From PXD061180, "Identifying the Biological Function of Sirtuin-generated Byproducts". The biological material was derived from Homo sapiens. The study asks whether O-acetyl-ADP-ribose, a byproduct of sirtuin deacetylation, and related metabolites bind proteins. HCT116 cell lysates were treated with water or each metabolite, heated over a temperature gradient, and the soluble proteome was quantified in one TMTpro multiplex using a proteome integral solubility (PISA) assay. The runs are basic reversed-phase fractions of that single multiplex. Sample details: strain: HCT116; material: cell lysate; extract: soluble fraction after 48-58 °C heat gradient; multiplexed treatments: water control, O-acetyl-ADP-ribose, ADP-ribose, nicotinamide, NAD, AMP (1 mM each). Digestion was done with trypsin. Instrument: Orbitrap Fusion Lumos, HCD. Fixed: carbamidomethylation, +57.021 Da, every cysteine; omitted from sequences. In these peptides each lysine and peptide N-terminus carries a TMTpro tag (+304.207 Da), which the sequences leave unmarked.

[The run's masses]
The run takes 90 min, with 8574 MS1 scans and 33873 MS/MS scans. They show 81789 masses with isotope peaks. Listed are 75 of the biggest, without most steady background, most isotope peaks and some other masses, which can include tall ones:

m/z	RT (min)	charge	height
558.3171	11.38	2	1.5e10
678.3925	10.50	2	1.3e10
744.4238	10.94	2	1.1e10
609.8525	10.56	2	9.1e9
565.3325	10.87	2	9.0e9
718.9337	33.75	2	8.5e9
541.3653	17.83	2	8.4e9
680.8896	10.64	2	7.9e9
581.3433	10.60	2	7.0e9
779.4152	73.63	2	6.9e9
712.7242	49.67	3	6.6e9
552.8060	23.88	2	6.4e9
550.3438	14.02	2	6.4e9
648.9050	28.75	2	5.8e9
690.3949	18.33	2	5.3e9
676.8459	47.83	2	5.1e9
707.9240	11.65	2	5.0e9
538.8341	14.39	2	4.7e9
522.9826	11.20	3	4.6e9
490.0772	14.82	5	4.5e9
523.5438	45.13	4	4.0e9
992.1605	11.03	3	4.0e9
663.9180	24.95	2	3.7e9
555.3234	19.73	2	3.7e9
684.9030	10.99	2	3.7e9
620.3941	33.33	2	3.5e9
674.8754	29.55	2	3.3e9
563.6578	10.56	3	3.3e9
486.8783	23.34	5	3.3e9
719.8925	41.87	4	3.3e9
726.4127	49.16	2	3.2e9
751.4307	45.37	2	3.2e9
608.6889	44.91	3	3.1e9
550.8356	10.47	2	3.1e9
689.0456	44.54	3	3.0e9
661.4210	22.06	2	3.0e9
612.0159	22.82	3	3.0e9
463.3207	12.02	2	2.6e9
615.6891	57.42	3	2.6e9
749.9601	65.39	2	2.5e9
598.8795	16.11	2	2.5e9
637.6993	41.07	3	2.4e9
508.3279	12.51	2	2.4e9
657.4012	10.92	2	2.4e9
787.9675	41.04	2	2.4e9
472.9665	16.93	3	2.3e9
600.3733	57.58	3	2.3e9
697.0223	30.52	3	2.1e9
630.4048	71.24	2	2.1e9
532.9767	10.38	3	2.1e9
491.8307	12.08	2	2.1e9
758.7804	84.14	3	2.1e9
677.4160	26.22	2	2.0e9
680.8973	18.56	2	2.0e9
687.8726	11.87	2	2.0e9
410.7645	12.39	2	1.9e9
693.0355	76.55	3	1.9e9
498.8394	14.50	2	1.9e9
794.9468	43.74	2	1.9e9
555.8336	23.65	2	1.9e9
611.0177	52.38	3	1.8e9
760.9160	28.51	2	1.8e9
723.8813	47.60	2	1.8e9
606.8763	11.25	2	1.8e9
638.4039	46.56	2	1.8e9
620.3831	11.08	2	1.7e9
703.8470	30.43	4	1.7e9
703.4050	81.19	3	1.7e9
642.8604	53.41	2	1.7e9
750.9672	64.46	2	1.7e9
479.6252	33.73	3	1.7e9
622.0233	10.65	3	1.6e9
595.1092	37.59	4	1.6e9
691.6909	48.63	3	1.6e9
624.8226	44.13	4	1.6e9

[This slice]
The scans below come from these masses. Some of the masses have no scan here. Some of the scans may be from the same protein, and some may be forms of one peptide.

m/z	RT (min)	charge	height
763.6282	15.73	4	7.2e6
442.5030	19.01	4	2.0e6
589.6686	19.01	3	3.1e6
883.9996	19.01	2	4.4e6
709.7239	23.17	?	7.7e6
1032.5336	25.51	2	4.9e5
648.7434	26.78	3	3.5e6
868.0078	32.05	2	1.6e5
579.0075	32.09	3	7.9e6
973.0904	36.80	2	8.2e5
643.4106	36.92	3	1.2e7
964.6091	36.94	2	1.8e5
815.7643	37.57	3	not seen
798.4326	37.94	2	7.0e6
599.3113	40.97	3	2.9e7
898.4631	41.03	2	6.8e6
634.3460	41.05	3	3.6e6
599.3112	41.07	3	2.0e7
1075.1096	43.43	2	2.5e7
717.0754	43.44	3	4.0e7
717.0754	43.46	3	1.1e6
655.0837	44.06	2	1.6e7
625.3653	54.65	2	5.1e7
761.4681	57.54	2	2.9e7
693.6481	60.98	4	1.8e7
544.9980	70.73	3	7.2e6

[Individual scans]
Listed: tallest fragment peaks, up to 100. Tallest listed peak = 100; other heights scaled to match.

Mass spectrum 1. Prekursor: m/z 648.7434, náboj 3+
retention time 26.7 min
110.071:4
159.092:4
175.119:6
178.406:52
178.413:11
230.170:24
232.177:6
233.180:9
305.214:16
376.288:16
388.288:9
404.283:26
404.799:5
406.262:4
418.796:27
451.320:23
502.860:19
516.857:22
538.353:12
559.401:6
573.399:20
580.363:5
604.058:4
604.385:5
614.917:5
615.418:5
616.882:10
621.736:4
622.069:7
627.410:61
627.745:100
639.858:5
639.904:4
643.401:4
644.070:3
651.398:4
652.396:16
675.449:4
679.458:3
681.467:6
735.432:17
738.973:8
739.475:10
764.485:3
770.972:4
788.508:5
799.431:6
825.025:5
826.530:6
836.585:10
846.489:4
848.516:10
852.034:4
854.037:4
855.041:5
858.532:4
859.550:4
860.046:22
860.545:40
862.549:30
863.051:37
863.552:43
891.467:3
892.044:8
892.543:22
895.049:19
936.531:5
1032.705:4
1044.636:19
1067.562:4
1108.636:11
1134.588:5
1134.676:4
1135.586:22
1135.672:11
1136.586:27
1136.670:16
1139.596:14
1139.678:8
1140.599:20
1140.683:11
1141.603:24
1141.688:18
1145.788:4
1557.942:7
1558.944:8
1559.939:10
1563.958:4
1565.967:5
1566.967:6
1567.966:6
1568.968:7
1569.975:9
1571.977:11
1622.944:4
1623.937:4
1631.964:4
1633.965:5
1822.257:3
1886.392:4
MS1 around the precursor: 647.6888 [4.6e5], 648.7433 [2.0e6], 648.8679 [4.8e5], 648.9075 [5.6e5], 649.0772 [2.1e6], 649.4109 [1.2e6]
Assignment: VKPVLM(+15.99)NSK
Posterior probability: 99%
Not ruled out: nothing close
Source protein: Epidermal growth factor receptor substrate 15-like 1 (EPS15L1, Q9UBC2)
Assignments: 627.745 = precursor-CH4SO^3 13C, 627.410 = precursor-CH4SO^3, 418.796 = b2^2, 404.283 = b1, 451.320 = y1, 516.857 = b4^2, 573.399 = b5^2, 1044.636 = y7-CH4SO, 735.432 = y4-CH4SO, 376.288 = a1, 652.396 = y3, 305.214 = tag ion, 538.353 = y2, 1108.636 = y7, 836.585 = b2, 848.516 = y5-CH4SO, 739.475 = y8-CH4SO^2 13C, 738.973 = y8-CH4SO^2, 799.431 = y4, 770.972 = y8^2, 1145.788 = b5, 1032.705 = b4

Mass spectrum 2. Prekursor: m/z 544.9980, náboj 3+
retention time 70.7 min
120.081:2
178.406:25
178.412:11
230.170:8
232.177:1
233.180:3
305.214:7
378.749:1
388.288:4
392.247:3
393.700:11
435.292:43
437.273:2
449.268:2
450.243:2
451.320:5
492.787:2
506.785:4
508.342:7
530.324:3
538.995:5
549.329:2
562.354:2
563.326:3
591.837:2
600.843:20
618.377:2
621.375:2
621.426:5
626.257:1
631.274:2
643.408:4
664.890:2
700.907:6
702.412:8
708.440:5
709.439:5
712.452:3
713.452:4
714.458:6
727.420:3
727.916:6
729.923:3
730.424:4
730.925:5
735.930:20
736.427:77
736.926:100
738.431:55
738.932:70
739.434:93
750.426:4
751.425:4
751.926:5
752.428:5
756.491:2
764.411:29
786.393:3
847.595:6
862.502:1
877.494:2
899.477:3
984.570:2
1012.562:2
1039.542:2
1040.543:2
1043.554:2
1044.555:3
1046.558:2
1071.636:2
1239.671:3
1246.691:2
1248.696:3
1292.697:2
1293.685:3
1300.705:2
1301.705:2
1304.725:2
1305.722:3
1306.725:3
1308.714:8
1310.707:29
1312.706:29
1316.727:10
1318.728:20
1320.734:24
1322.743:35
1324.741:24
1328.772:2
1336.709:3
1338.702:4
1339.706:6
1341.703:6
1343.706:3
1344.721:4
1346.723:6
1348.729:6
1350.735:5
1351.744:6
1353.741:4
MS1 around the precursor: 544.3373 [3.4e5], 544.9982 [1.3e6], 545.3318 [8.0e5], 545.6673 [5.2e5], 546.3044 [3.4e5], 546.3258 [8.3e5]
Assignment: unassigned

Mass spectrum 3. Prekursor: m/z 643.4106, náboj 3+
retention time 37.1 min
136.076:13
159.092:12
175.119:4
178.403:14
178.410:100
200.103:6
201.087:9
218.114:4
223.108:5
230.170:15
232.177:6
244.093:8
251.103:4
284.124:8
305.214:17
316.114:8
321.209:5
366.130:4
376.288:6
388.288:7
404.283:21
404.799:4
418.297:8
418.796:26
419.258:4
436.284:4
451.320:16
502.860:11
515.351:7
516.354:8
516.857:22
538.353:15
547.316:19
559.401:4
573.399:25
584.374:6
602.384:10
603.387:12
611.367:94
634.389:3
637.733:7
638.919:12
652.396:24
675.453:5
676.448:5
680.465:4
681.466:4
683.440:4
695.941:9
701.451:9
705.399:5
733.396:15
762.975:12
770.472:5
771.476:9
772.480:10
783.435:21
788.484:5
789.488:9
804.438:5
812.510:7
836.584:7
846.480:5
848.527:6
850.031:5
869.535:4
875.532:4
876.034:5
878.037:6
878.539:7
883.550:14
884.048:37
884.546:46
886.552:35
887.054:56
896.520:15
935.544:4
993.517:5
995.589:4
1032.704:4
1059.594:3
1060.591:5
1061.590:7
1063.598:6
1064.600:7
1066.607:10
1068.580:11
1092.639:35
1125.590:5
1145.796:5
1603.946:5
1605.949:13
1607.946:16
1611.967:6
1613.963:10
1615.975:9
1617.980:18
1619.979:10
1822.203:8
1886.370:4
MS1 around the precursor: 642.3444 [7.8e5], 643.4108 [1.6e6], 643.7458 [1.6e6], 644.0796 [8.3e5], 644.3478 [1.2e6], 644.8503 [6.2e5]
Compared with scan 1, the neutral mass is about 16.00 Da lighter. The peaks in common include scan 1's b2^2, b4, b4^2, b5, b5^2, y1, y2 and y3. Moved by the same mass, divided by the ion's charge: scan 1's y4 to 783.435, y7 to 1092.639, y8^2 to 762.975.
Assignment: VKPVLMNSK
Posterior probability: 99%
Not ruled out: nothing close
Source protein: Epidermal growth factor receptor substrate 15-like 1 (EPS15L1, Q9UBC2)
Assignments: 1092.639 = y7, 418.796 = b2^2, 573.399 = b5^2, 652.396 = y3, 516.857 = b4^2, 783.435 = y4, 404.283 = b1, 305.214 = tag ion, 451.320 = y1, 538.353 = y2, 896.520 = y5, 638.919 = b6^2, 762.975 = y8^2, 695.941 = b7^2, 637.733 = precursor-NH3^3, 836.584 = b2, 376.288 = a1, 1145.796 = b5, 1032.704 = b4, 995.589 = y6, 634.389 = y3-H2O

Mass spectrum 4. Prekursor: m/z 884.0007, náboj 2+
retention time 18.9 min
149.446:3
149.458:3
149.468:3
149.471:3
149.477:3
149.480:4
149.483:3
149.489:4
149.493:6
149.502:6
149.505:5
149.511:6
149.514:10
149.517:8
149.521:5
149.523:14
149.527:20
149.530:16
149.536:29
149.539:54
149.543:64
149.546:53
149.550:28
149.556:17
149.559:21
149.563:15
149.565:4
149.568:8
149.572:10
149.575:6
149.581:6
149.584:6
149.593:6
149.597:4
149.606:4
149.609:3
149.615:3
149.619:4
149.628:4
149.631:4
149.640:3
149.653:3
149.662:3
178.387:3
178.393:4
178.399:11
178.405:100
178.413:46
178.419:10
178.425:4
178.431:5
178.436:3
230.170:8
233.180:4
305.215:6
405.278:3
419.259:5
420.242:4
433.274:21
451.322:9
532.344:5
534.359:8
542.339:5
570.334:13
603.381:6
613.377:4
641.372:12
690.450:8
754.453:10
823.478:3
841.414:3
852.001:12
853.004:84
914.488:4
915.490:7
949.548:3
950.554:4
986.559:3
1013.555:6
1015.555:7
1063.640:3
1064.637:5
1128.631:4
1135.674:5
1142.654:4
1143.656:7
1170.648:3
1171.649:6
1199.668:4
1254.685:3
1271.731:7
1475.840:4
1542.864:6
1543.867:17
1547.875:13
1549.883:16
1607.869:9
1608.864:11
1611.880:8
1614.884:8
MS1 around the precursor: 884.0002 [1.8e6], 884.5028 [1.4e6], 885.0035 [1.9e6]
Assignment: QHALCVGVM(+15.99)K
Posterior probability: 90%
Not ruled out: nothing close
Source protein: Malignant T-cell-amplified sequence 1 (MCTS1, Q9ULC4) (or a close relative)
Assignments: 433.274 = b1, 570.334 = b2, 641.372 = b3, 852.001 = precursor-CH4SO^2, 754.453 = b4, 451.322 = y1, 534.359 = y2-CH4SO, 690.450 = y4-CH4SO, 1013.555 = b6, 305.215 = tag ion, 542.339 = a2, 914.488 = b5, 613.377 = a3, 950.554 = y6-CH4SO 13C, 405.278 = a1, 949.548 = y6-CH4SO

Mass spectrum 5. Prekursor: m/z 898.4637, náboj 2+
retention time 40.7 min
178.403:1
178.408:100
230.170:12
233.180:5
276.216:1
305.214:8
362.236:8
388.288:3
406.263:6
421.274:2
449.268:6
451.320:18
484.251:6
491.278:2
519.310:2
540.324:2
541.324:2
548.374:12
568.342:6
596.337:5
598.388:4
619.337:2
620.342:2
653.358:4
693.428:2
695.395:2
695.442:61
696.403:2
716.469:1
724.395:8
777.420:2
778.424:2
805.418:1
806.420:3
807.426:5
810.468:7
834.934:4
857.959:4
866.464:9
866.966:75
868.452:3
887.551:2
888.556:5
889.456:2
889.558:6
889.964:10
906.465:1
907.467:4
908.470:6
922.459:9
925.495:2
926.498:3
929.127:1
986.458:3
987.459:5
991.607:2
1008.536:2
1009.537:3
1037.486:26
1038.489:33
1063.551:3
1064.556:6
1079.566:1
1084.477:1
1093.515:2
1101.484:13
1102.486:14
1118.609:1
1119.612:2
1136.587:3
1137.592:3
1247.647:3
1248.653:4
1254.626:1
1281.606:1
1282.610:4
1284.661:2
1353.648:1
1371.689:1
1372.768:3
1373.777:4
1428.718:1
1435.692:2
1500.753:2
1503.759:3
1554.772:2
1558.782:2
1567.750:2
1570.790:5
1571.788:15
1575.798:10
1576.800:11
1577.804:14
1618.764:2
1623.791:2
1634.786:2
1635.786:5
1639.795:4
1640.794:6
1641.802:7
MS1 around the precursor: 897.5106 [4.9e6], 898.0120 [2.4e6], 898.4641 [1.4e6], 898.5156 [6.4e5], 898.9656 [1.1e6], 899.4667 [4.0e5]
Assignment: GSFGAM(+15.99)DDPFK
Posterior probability: 99%
Not ruled out: nothing close
Source protein: Epidermal growth factor receptor substrate 15-like 1 (EPS15L1, Q9UBC2)
Assignments: 695.442 = y3, 1038.489 = b8-CH4SO 13C, 1037.486 = b8-CH4SO, 451.320 = y1, 1102.486 = b8 13C, 1101.484 = b8, 922.459 = b7-CH4SO, 866.464 = precursor-CH4SO^2, 724.395 = b5, 305.214 = tag ion, 362.236 = b1, 810.468 = y4, 908.470 = y5-NH3, 449.268 = b2, 568.342 = a3, 596.337 = b3, 653.358 = b4, 598.388 = y2, 1137.592 = y8-CH4SO 13C, 1136.587 = y8-CH4SO, 926.498 = y5 13C, 986.458 = b7, 925.495 = y5, 1008.536 = y6-CH4SO, 421.274 = a2, 696.403 = a5, 889.456 = precursor-H2O^2, 1281.606 = b10-CH4SO, 1079.566 = y7-CH4SO

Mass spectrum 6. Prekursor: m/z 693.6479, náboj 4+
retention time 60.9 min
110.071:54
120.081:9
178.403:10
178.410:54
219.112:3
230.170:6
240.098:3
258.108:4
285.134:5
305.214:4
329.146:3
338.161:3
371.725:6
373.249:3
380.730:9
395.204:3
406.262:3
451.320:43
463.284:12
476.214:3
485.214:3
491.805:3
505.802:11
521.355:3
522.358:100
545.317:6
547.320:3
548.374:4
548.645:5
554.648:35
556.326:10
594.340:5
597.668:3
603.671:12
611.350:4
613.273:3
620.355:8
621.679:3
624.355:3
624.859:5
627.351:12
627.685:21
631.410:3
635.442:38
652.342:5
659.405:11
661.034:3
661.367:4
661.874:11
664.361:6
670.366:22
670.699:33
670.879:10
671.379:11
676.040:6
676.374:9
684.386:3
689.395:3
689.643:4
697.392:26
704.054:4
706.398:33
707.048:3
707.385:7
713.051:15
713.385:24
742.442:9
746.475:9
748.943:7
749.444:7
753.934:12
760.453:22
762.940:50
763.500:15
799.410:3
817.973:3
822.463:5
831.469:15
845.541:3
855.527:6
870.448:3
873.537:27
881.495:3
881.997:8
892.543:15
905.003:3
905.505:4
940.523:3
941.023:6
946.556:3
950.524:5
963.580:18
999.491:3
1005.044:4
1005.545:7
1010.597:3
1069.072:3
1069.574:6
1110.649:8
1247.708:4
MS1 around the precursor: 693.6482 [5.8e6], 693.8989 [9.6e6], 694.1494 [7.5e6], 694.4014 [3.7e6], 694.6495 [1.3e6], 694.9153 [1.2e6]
Assignment: TGPVTLHTQTAIHFAEQIAK
Posterior probability: 99%
Not ruled out: nothing close
Source protein: RNA 3'-terminal phosphate cyclase (RTCA, O00442)
Assignments: 522.358 = y2, 110.071 = H immonium, 762.940 = b12^2, 451.320 = y1, 635.442 = y3, 554.648 = b13^3, 706.398 = b11^2, 670.699 = b16^3 13C, 873.537 = b6, 697.392 = b11-H2O^2, 713.385 = b17^3 13C, 760.453 = b5, 670.366 = b16^3, 627.685 = b15^3 13C, 963.580 = y6, 713.051 = b17^3, 763.500 = y4, 892.543 = y5, 831.469 = b13^2, 463.284 = b2, 603.671 = b14^3, 753.934 = b12-H2O^2, 627.351 = b15^3, 659.405 = b4, 505.802 = b7^2, 671.379 = y15^3, 661.874 = b10-H2O^2, 556.326 = b8^2, 670.879 = b10^2, 742.442 = b5-H2O, 120.081 = F immonium, 746.475 = y4-NH3, 1110.649 = y7, 620.355 = b9^2, 1005.545 = b16^2 13C, 1069.574 = b17^2 13C, 941.023 = y14-H2O^2, 855.527 = b6-H2O, 285.134 = int. HF, 624.859 = y8^2 13C, 822.463 = b13-H2O^2, 689.643 = precursor-NH3^4 13C, 1005.044 = b16^2, 305.214 = tag ion, 611.350 = b9-H2O^2, 258.108 = int. EQ, 905.505 = b14^2 13C, 1247.708 = y8, 406.262 = b1, 1069.072 = b17^2, 547.320 = b8-H2O^2, 624.355 = y8^2, 631.410 = a4, 329.146 = int. AEQ, 485.214 = int. HFAE, 1010.597 = b7, 940.523 = b15^2, 946.556 = y6-NH3, 845.541 = a6, 881.495 = y13^2, 476.214 = int. FAEQ, 689.395 = precursor-NH3^4, 240.098 = int. EQ-H2O, 905.003 = b14^2, 219.112 = int. FA

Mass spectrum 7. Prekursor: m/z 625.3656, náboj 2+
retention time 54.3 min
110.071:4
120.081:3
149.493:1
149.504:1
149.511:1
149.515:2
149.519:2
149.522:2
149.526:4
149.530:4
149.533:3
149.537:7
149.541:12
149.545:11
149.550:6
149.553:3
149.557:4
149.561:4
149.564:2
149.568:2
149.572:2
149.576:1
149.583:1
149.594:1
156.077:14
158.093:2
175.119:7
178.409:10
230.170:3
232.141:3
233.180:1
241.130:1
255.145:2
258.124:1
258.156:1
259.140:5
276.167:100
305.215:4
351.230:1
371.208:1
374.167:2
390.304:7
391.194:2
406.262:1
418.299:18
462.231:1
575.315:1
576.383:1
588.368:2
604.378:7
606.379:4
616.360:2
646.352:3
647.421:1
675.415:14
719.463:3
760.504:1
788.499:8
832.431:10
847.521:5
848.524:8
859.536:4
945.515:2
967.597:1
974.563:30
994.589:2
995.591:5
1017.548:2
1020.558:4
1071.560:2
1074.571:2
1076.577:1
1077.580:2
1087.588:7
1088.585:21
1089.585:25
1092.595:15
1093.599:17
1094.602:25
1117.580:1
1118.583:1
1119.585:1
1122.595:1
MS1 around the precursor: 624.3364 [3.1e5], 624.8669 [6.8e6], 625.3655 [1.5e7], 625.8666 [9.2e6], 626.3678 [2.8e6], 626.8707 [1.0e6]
Assignment: IWALADTR
Posterior probability: 99%
Not ruled out: nothing close
Source protein: Epidermal growth factor receptor substrate 15-like 1 (EPS15L1, Q9UBC2)
Assignments: 276.167 = y2, 974.563 = b6, 418.299 = b1, 675.415 = b3, 832.431 = y7, 788.499 = b4, 175.119 = y1, 390.304 = a1, 604.378 = b2, 259.140 = y2-NH3, 859.536 = b5, 305.215 = tag ion, 646.352 = y6, 158.093 = y1-NH3, 374.167 = y3-NH3, 391.194 = y3, 616.360 = precursor-H2O^2, 258.156 = y2-H2O, 575.315 = y5, 462.231 = y4, 576.383 = a2, 258.124 = int. WA, 760.504 = a4, 371.208 = int. WAL, 647.421 = a3

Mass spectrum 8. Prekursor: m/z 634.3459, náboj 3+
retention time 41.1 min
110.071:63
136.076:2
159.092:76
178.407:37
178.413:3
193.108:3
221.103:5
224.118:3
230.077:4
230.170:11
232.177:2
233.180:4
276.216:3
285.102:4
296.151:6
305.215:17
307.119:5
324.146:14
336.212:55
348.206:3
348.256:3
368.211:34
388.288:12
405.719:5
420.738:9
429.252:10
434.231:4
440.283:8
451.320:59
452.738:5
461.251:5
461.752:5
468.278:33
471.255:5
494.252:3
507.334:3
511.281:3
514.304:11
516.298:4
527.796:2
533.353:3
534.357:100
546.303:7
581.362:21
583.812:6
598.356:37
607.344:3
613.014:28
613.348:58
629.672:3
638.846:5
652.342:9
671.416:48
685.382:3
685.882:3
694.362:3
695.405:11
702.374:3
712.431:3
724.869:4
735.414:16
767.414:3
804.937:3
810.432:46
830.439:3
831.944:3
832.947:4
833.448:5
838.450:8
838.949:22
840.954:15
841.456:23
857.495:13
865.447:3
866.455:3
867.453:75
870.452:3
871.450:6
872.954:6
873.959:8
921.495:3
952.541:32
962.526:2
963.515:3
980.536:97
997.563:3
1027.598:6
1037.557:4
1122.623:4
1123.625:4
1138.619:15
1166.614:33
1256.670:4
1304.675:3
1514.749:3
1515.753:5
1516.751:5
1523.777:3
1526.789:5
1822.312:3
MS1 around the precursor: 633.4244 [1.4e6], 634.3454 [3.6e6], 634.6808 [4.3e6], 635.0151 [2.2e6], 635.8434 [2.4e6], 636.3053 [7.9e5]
Assignment: YLNDGLWHM(+15.99)K
Posterior probability: 99%
Not ruled out: nothing close
Source protein: Malignant T-cell-amplified sequence 1 (MCTS1, Q9ULC4) (or a close relative)
Assignments: 534.357 = y2-CH4SO, 980.536 = b6, 159.092 = W immonium, 867.453 = b5, 110.071 = H immonium, 451.320 = y1, 613.348 = precursor-CH4SO^3 13C, 336.212 = y3-CH4SO^2, 671.416 = y3-CH4SO, 810.432 = b4, 598.356 = y2, 368.211 = y3^2, 1166.614 = b7, 468.278 = b1, 952.541 = a6, 613.014 = precursor-CH4SO^3, 581.362 = b2, 305.215 = tag ion, 735.414 = y3, 1138.619 = a7, 324.146 = int. WH, 857.495 = y4-CH4SO, 514.304 = y6-CH4SO^2, 695.405 = b3, 429.252 = y4-CH4SO^2, 652.342 = b8^2, 440.283 = a1, 546.303 = y6^2, 296.151 = int. WH-CO, 1027.598 = y6-CH4SO, 461.752 = y4^2 13C, 452.738 = y4-NH3^2, 461.251 = y4^2, 285.102 = int. HM(+15.99), 230.077 = int. ND, 1256.670 = y8-CH4SO, 494.252 = int. GLWH, 963.515 = b6-NH3, 921.495 = y4, 962.526 = b6-H2O, 136.076 = Y immonium

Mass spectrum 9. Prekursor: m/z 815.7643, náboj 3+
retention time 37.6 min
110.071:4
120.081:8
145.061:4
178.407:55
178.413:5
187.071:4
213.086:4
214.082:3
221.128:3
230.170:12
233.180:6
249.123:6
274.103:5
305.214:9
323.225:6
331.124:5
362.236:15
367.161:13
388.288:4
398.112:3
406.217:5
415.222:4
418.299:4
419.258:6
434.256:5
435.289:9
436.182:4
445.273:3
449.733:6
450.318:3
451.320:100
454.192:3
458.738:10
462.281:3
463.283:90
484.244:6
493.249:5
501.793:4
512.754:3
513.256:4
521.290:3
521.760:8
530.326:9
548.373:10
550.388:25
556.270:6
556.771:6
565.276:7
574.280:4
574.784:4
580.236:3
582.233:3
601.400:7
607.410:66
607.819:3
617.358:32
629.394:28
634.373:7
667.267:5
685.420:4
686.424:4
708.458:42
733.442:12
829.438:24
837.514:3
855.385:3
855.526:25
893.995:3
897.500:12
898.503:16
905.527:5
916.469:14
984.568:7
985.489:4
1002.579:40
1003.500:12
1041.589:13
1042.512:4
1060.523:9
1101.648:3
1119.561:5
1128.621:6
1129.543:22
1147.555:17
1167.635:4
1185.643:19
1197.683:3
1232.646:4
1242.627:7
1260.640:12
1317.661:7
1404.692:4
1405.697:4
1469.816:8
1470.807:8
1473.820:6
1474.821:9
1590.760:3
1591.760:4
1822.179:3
Assignment: GTPGPDSSGSLGSGEFTGVK
Posterior probability: 99%
Not ruled out: nothing close
Source protein: Epidermal growth factor receptor substrate 15-like 1 (EPS15L1, Q9UBC2)
Assignments: 451.320 = y1, 463.283 = b2, 607.410 = y3, 708.458 = y4, 617.358 = b4, 855.526 = y5, 550.388 = y2, 829.438 = b6, 1129.543 = b10-H2O, 1185.643 = y9, 1147.555 = b10, 362.236 = b1, 916.469 = b7, 367.161 = int. PGPD, 1041.589 = y7, 1260.640 = b11, 1003.500 = b8, 435.289 = a2, 305.214 = tag ion, 1060.523 = b9, 120.081 = F immonium, 984.568 = y6, 1242.627 = b11-H2O, 1317.661 = b12, 419.258 = y5-H2O^2, 1128.621 = y8, 249.123 = int. FT, 274.103 = int. SGE, 331.124 = int. GSGE, 1119.561 = a10, 1167.635 = y9-H2O, 187.071 = int. GE, 1405.697 = b13 13C, 1232.646 = a11, 1591.760 = b15 13C, 1404.692 = b13, 985.489 = b8-H2O, 213.086 = int. PD, 145.061 = int. SG, 445.273 = b2-H2O, 221.128 = int. FT-CO, 1590.760 = b15, 454.192 = int. PGPDS, 837.514 = y5-H2O
Likely interfering peptide: GPAVPPELDK, 2+, precursor 815.99. Ions: 530.326 = b3, 629.394 = b4, 905.527 = y5, 1002.579 = y6, 1101.648 = y7

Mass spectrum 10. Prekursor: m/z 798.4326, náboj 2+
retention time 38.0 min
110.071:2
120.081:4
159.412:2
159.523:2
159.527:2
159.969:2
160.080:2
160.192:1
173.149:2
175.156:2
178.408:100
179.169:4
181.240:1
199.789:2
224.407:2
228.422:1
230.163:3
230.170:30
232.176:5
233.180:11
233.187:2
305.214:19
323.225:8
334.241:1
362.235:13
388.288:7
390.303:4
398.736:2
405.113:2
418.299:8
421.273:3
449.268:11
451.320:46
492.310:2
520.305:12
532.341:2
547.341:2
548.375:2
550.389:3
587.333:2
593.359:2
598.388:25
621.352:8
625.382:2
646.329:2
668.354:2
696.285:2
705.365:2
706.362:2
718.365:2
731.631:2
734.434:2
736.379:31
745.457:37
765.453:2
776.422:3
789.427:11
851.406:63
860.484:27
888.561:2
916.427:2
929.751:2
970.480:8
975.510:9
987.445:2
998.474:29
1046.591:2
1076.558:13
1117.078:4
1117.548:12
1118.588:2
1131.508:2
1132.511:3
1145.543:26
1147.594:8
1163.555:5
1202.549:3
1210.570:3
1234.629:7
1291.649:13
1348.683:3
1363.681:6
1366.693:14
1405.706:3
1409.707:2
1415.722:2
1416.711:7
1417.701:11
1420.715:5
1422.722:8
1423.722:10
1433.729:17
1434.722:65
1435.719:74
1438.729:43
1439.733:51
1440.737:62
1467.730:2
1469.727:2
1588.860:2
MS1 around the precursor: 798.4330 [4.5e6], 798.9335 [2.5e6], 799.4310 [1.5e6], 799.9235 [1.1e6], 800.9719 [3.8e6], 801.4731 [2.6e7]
Assignment: GSATDDFFK
Posterior probability: 99%
Not ruled out: nothing close
Source protein: Epidermal growth factor receptor substrate 15-like 1 (EPS15L1, Q9UBC2)
Assignments: 851.406 = b6, 451.320 = y1, 745.457 = y3, 736.379 = b5, 998.474 = b7, 860.484 = y4, 1145.543 = b8, 598.388 = y2, 305.214 = tag ion, 1076.558 = y6, 362.235 = b1, 1117.548 = a8, 520.305 = b3, 789.427 = precursor-H2O^2, 449.268 = b2, 975.510 = y5, 970.480 = a7, 621.352 = b4, 1147.594 = y7, 1234.629 = y8, 120.081 = F immonium, 421.273 = a2, 492.310 = a3, 593.359 = a4, 718.365 = b5-H2O, 334.241 = a1

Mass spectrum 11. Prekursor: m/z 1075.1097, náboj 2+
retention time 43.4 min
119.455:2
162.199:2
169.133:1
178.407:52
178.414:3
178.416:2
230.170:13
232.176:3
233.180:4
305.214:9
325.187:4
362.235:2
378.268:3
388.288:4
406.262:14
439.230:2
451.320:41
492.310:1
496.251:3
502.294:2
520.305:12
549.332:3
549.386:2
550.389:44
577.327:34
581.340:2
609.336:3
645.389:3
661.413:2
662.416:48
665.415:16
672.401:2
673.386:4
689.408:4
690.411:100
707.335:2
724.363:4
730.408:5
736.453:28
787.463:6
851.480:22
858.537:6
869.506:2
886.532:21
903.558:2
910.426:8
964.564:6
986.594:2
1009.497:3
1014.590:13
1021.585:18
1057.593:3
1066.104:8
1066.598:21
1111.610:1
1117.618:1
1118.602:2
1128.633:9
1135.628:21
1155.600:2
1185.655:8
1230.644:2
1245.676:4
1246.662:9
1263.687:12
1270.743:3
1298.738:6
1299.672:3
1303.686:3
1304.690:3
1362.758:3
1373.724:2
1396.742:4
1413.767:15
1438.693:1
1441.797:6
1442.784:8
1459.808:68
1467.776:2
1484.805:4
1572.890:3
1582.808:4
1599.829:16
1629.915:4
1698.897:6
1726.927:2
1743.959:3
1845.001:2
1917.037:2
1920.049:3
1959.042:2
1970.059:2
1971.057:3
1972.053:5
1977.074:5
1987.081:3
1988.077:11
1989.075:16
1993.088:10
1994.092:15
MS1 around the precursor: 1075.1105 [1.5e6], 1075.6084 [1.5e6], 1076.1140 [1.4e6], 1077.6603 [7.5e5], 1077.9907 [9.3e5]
Assignment: TNGLPVQNGIDADVK
Posterior probability: 99%
Not ruled out: nothing close
Source protein: Pumilio homolog 1 (PUM1, Q14671)
Assignments: 690.411 = b4, 1459.808 = y11, 662.416 = a4, 550.389 = y2, 451.320 = y1, 577.327 = b3, 736.453 = y4, 851.480 = y5, 1066.598 = precursor-NH3^2, 1135.628 = y8, 886.532 = b6, 1021.585 = y7, 1599.829 = b13, 665.415 = y3, 1413.767 = b11, 406.262 = b1, 1014.590 = b7, 520.305 = b2, 1263.687 = y9, 1246.662 = y9-NH3, 305.214 = tag ion, 1128.633 = b8, 1442.784 = y11-NH3, 1066.104 = precursor-H2O^2, 1185.655 = b9, 1298.738 = b10, 858.537 = a6, 1698.897 = b14, 1441.797 = y11-H2O, 787.463 = b5, 964.564 = y6, 730.408 = y11^2, 1484.805 = b12, 1629.915 = y13, 325.187 = int. PVQ, 673.386 = b4-NH3, 1245.676 = y9-H2O, 1582.808 = b13-NH3, 1396.742 = b11-NH3, 1743.959 = y14, 1270.743 = a10, 1362.758 = y10, 1572.890 = y12, 609.336 = int. PVQNGI, 549.332 = a3, 496.251 = int. PVQNG, 378.268 = a1, 672.401 = b4-H2O, 1118.602 = y8-NH3, 439.230 = int. PVQN, 1726.927 = y14-NH3, 1467.776 = b12-NH3, 869.506 = b6-NH3, 502.294 = b2-H2O, 986.594 = a7, 1117.618 = y8-H2O, 1111.610 = b8-NH3, 492.310 = a2

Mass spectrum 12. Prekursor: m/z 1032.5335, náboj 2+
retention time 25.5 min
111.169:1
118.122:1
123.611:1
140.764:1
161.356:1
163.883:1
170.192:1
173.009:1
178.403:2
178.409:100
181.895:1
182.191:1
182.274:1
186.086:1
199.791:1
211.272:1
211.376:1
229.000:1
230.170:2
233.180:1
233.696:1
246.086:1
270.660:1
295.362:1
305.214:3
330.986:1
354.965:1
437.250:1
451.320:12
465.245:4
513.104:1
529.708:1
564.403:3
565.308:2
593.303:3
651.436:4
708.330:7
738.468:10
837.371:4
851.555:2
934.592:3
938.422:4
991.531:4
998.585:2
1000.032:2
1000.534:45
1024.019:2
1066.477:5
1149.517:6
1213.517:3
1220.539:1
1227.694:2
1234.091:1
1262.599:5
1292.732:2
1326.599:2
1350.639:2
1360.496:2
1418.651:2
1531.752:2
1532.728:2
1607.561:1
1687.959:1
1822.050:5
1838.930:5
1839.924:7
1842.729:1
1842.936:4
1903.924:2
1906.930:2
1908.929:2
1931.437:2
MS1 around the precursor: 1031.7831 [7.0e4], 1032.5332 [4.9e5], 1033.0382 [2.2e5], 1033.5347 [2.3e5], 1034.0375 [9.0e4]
Assignment: CQDETQM(+15.99)ISSLK
Posterior probability: 99%
Not ruled out: nothing close
Source protein: Epidermal growth factor receptor substrate 15-like 1 (EPS15L1, Q9UBC2)
Assignments: 1000.534 = precursor-CH4SO^2, 451.320 = y1, 738.468 = y4, 708.330 = b3, 1149.517 = b7-CH4SO, 1066.477 = b6, 1262.599 = b8-CH4SO, 465.245 = b1, 938.422 = b5, 651.436 = y3, 837.371 = b4, 564.403 = y2, 1213.517 = b7, 934.592 = y6-CH4SO, 305.214 = tag ion, 593.303 = b2, 851.555 = y5, 1292.732 = y9-CH4SO, 565.308 = a2, 1024.019 = precursor-NH3^2, 1227.694 = y8, 998.585 = y6, 1326.599 = b8, 437.250 = a1

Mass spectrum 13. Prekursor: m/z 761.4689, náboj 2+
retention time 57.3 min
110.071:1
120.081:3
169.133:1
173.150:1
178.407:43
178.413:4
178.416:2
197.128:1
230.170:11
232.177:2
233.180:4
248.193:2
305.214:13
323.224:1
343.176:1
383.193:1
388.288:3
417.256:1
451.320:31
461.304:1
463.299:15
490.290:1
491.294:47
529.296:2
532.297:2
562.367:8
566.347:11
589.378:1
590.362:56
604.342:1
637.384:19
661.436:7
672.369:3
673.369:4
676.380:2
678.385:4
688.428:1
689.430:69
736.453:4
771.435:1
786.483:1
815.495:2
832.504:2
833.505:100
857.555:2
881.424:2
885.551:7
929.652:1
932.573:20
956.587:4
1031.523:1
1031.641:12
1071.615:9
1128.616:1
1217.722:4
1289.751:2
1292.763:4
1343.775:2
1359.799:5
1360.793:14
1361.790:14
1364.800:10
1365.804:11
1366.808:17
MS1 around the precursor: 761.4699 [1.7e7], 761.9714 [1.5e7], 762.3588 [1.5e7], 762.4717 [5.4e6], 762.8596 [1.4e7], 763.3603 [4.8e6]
Assignment: WVVPVADK
Posterior probability: 99%
Not ruled out: nothing close
Source protein: Epidermal growth factor receptor substrate 15-like 1 (EPS15L1, Q9UBC2)
Assignments: 833.505 = y5, 689.430 = b3, 590.362 = b2, 491.294 = b1, 451.320 = y1, 932.573 = y6, 637.384 = y3, 463.299 = a1, 305.214 = tag ion, 1031.641 = y7, 566.347 = y2, 1071.615 = b7, 562.367 = a2, 885.551 = b5, 661.436 = a3, 956.587 = b6, 736.453 = y4, 815.495 = y5-H2O, 857.555 = a5, 383.193 = int. PVAD, 169.133 = int. VP-CO, 197.128 = int. VP, 786.483 = b4, 417.256 = y5^2

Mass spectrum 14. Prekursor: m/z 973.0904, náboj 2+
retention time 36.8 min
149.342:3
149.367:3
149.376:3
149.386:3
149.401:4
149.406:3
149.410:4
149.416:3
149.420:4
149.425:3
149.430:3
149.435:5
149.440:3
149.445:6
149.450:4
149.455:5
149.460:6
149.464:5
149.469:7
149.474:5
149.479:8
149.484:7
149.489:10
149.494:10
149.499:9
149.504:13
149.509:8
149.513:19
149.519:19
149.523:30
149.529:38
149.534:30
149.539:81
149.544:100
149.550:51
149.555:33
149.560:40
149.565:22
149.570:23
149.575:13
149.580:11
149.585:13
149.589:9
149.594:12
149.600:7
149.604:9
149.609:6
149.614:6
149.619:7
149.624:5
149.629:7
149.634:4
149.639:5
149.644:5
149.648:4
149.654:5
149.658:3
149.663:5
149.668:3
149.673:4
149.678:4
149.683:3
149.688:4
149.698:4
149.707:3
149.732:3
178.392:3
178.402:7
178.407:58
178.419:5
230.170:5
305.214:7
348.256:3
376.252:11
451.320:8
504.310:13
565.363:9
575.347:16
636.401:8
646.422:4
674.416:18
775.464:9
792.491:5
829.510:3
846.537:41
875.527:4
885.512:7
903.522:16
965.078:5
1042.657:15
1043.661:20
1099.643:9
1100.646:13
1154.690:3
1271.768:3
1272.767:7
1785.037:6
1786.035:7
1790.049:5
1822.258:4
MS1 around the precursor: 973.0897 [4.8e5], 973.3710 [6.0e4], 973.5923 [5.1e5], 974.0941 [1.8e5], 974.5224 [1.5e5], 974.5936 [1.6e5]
Assignment: AQAVTQPVPLANK
Posterior probability: 99%
Not ruled out: nothing close
Source protein: YLP motif-containing protein 1 (YLPM1, P49750)
Assignments: 846.537 = y5, 674.416 = b4, 575.347 = b3, 903.522 = b6, 1042.657 = y7, 504.310 = b2, 376.252 = b1, 565.363 = y2, 1099.643 = b8, 775.464 = b5, 636.401 = y3, 451.320 = y1, 885.512 = b6-H2O, 305.214 = tag ion, 646.422 = a4, 875.527 = a6, 1271.768 = y9, 829.510 = y5-NH3, 348.256 = a1

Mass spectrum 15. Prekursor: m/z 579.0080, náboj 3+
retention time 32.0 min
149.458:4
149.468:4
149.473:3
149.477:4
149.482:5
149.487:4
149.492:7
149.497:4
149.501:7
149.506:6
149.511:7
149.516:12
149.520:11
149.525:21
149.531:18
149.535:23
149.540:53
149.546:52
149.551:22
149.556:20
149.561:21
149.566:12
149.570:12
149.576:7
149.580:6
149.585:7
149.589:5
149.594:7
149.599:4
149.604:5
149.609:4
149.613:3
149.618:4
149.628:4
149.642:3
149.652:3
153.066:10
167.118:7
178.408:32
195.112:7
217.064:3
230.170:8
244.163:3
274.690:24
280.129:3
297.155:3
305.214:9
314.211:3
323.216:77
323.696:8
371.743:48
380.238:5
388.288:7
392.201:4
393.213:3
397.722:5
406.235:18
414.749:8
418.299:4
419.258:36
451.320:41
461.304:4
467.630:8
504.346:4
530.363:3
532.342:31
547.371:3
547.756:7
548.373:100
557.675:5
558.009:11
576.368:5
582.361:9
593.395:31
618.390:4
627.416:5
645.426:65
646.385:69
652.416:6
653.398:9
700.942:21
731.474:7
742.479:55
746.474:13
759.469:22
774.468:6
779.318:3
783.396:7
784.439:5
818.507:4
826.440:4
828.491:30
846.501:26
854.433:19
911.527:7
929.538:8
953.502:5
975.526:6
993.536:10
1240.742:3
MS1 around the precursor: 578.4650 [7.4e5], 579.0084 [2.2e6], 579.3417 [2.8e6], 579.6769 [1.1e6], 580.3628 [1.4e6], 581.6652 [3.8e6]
Assignment: NLNLSM(+15.99)PPPK
Posterior probability: 99%
Not ruled out: nothing close
Source protein: Epidermal growth factor receptor substrate 15-like 1 (EPS15L1, Q9UBC2)
Assignments: 548.373 = y2, 323.216 = y3^2, 646.385 = b3, 645.426 = y3, 742.479 = y4, 371.743 = y4^2, 451.320 = y1, 419.258 = b1, 532.342 = b2, 828.491 = b5-H2O, 846.501 = b5, 274.690 = y2^2, 759.469 = b4, 993.536 = b6, 305.214 = tag ion, 929.538 = b6-CH4SO, 195.112 = int. PP, 731.474 = a4, 167.118 = int. PP-CO, 975.526 = b6-H2O, 557.675 = precursor-CH4SO^3, 627.416 = y3-H2O, 618.390 = a3, 504.346 = a2, 818.507 = a5, 530.363 = y2-H2O

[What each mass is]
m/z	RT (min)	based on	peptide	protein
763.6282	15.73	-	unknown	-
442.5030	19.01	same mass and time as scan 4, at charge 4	QHALCVGVM(+15.99)K	MCTS1 (or a close relative)
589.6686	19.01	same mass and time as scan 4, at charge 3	QHALCVGVM(+15.99)K	MCTS1 (or a close relative)
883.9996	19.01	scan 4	QHALCVGVM(+15.99)K	MCTS1 (or a close relative)
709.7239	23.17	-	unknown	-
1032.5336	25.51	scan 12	CQDETQM(+15.99)ISSLK	EPS15L1
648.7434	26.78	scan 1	VKPVLM(+15.99)NSK	EPS15L1
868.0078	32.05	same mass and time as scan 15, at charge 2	NLNLSM(+15.99)PPPK	EPS15L1
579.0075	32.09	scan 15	NLNLSM(+15.99)PPPK	EPS15L1
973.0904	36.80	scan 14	AQAVTQPVPLANK	YLPM1
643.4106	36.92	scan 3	VKPVLMNSK	EPS15L1
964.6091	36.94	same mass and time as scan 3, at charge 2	VKPVLMNSK	EPS15L1
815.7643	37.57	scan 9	GTPGPDSSGSLGSGEFTGVK	EPS15L1
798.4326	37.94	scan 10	GSATDDFFK	EPS15L1
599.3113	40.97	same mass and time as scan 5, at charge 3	GSFGAM(+15.99)DDPFK	EPS15L1
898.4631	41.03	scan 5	GSFGAM(+15.99)DDPFK	EPS15L1
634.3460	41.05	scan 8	YLNDGLWHM(+15.99)K	MCTS1 (or a close relative)
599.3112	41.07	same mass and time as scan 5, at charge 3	GSFGAM(+15.99)DDPFK	EPS15L1
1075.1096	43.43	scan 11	TNGLPVQNGIDADVK	PUM1
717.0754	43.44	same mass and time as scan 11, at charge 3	TNGLPVQNGIDADVK	PUM1
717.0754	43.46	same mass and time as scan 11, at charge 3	TNGLPVQNGIDADVK	PUM1
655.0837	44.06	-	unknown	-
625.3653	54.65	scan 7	IWALADTR	EPS15L1
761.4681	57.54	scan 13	WVVPVADK	EPS15L1
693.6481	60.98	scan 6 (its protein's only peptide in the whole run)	TGPVTLHTQTAIHFAEQIAK	RTCA (rests on one peptide)
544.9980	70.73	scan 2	unknown	-

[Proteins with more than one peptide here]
- Scans 1, 3, 5, 7, 9, 10, 12, 13 and 15: 8 peptides of Epidermal growth factor receptor substrate 15-like 1 (EPS15L1, Q9UBC2). These scans cover residues 93-102, 150-158, 269-276, 316-323, 365-384, 470-481, 592-602 and 671-679 of its 864 residues.
- Scans 4 and 8: 2 peptides of Malignant T-cell-amplified sequence 1 (MCTS1, Q9ULC4). These scans cover residues 140-149 and 169-178 of its 181 residues. Each could also come from a close relative.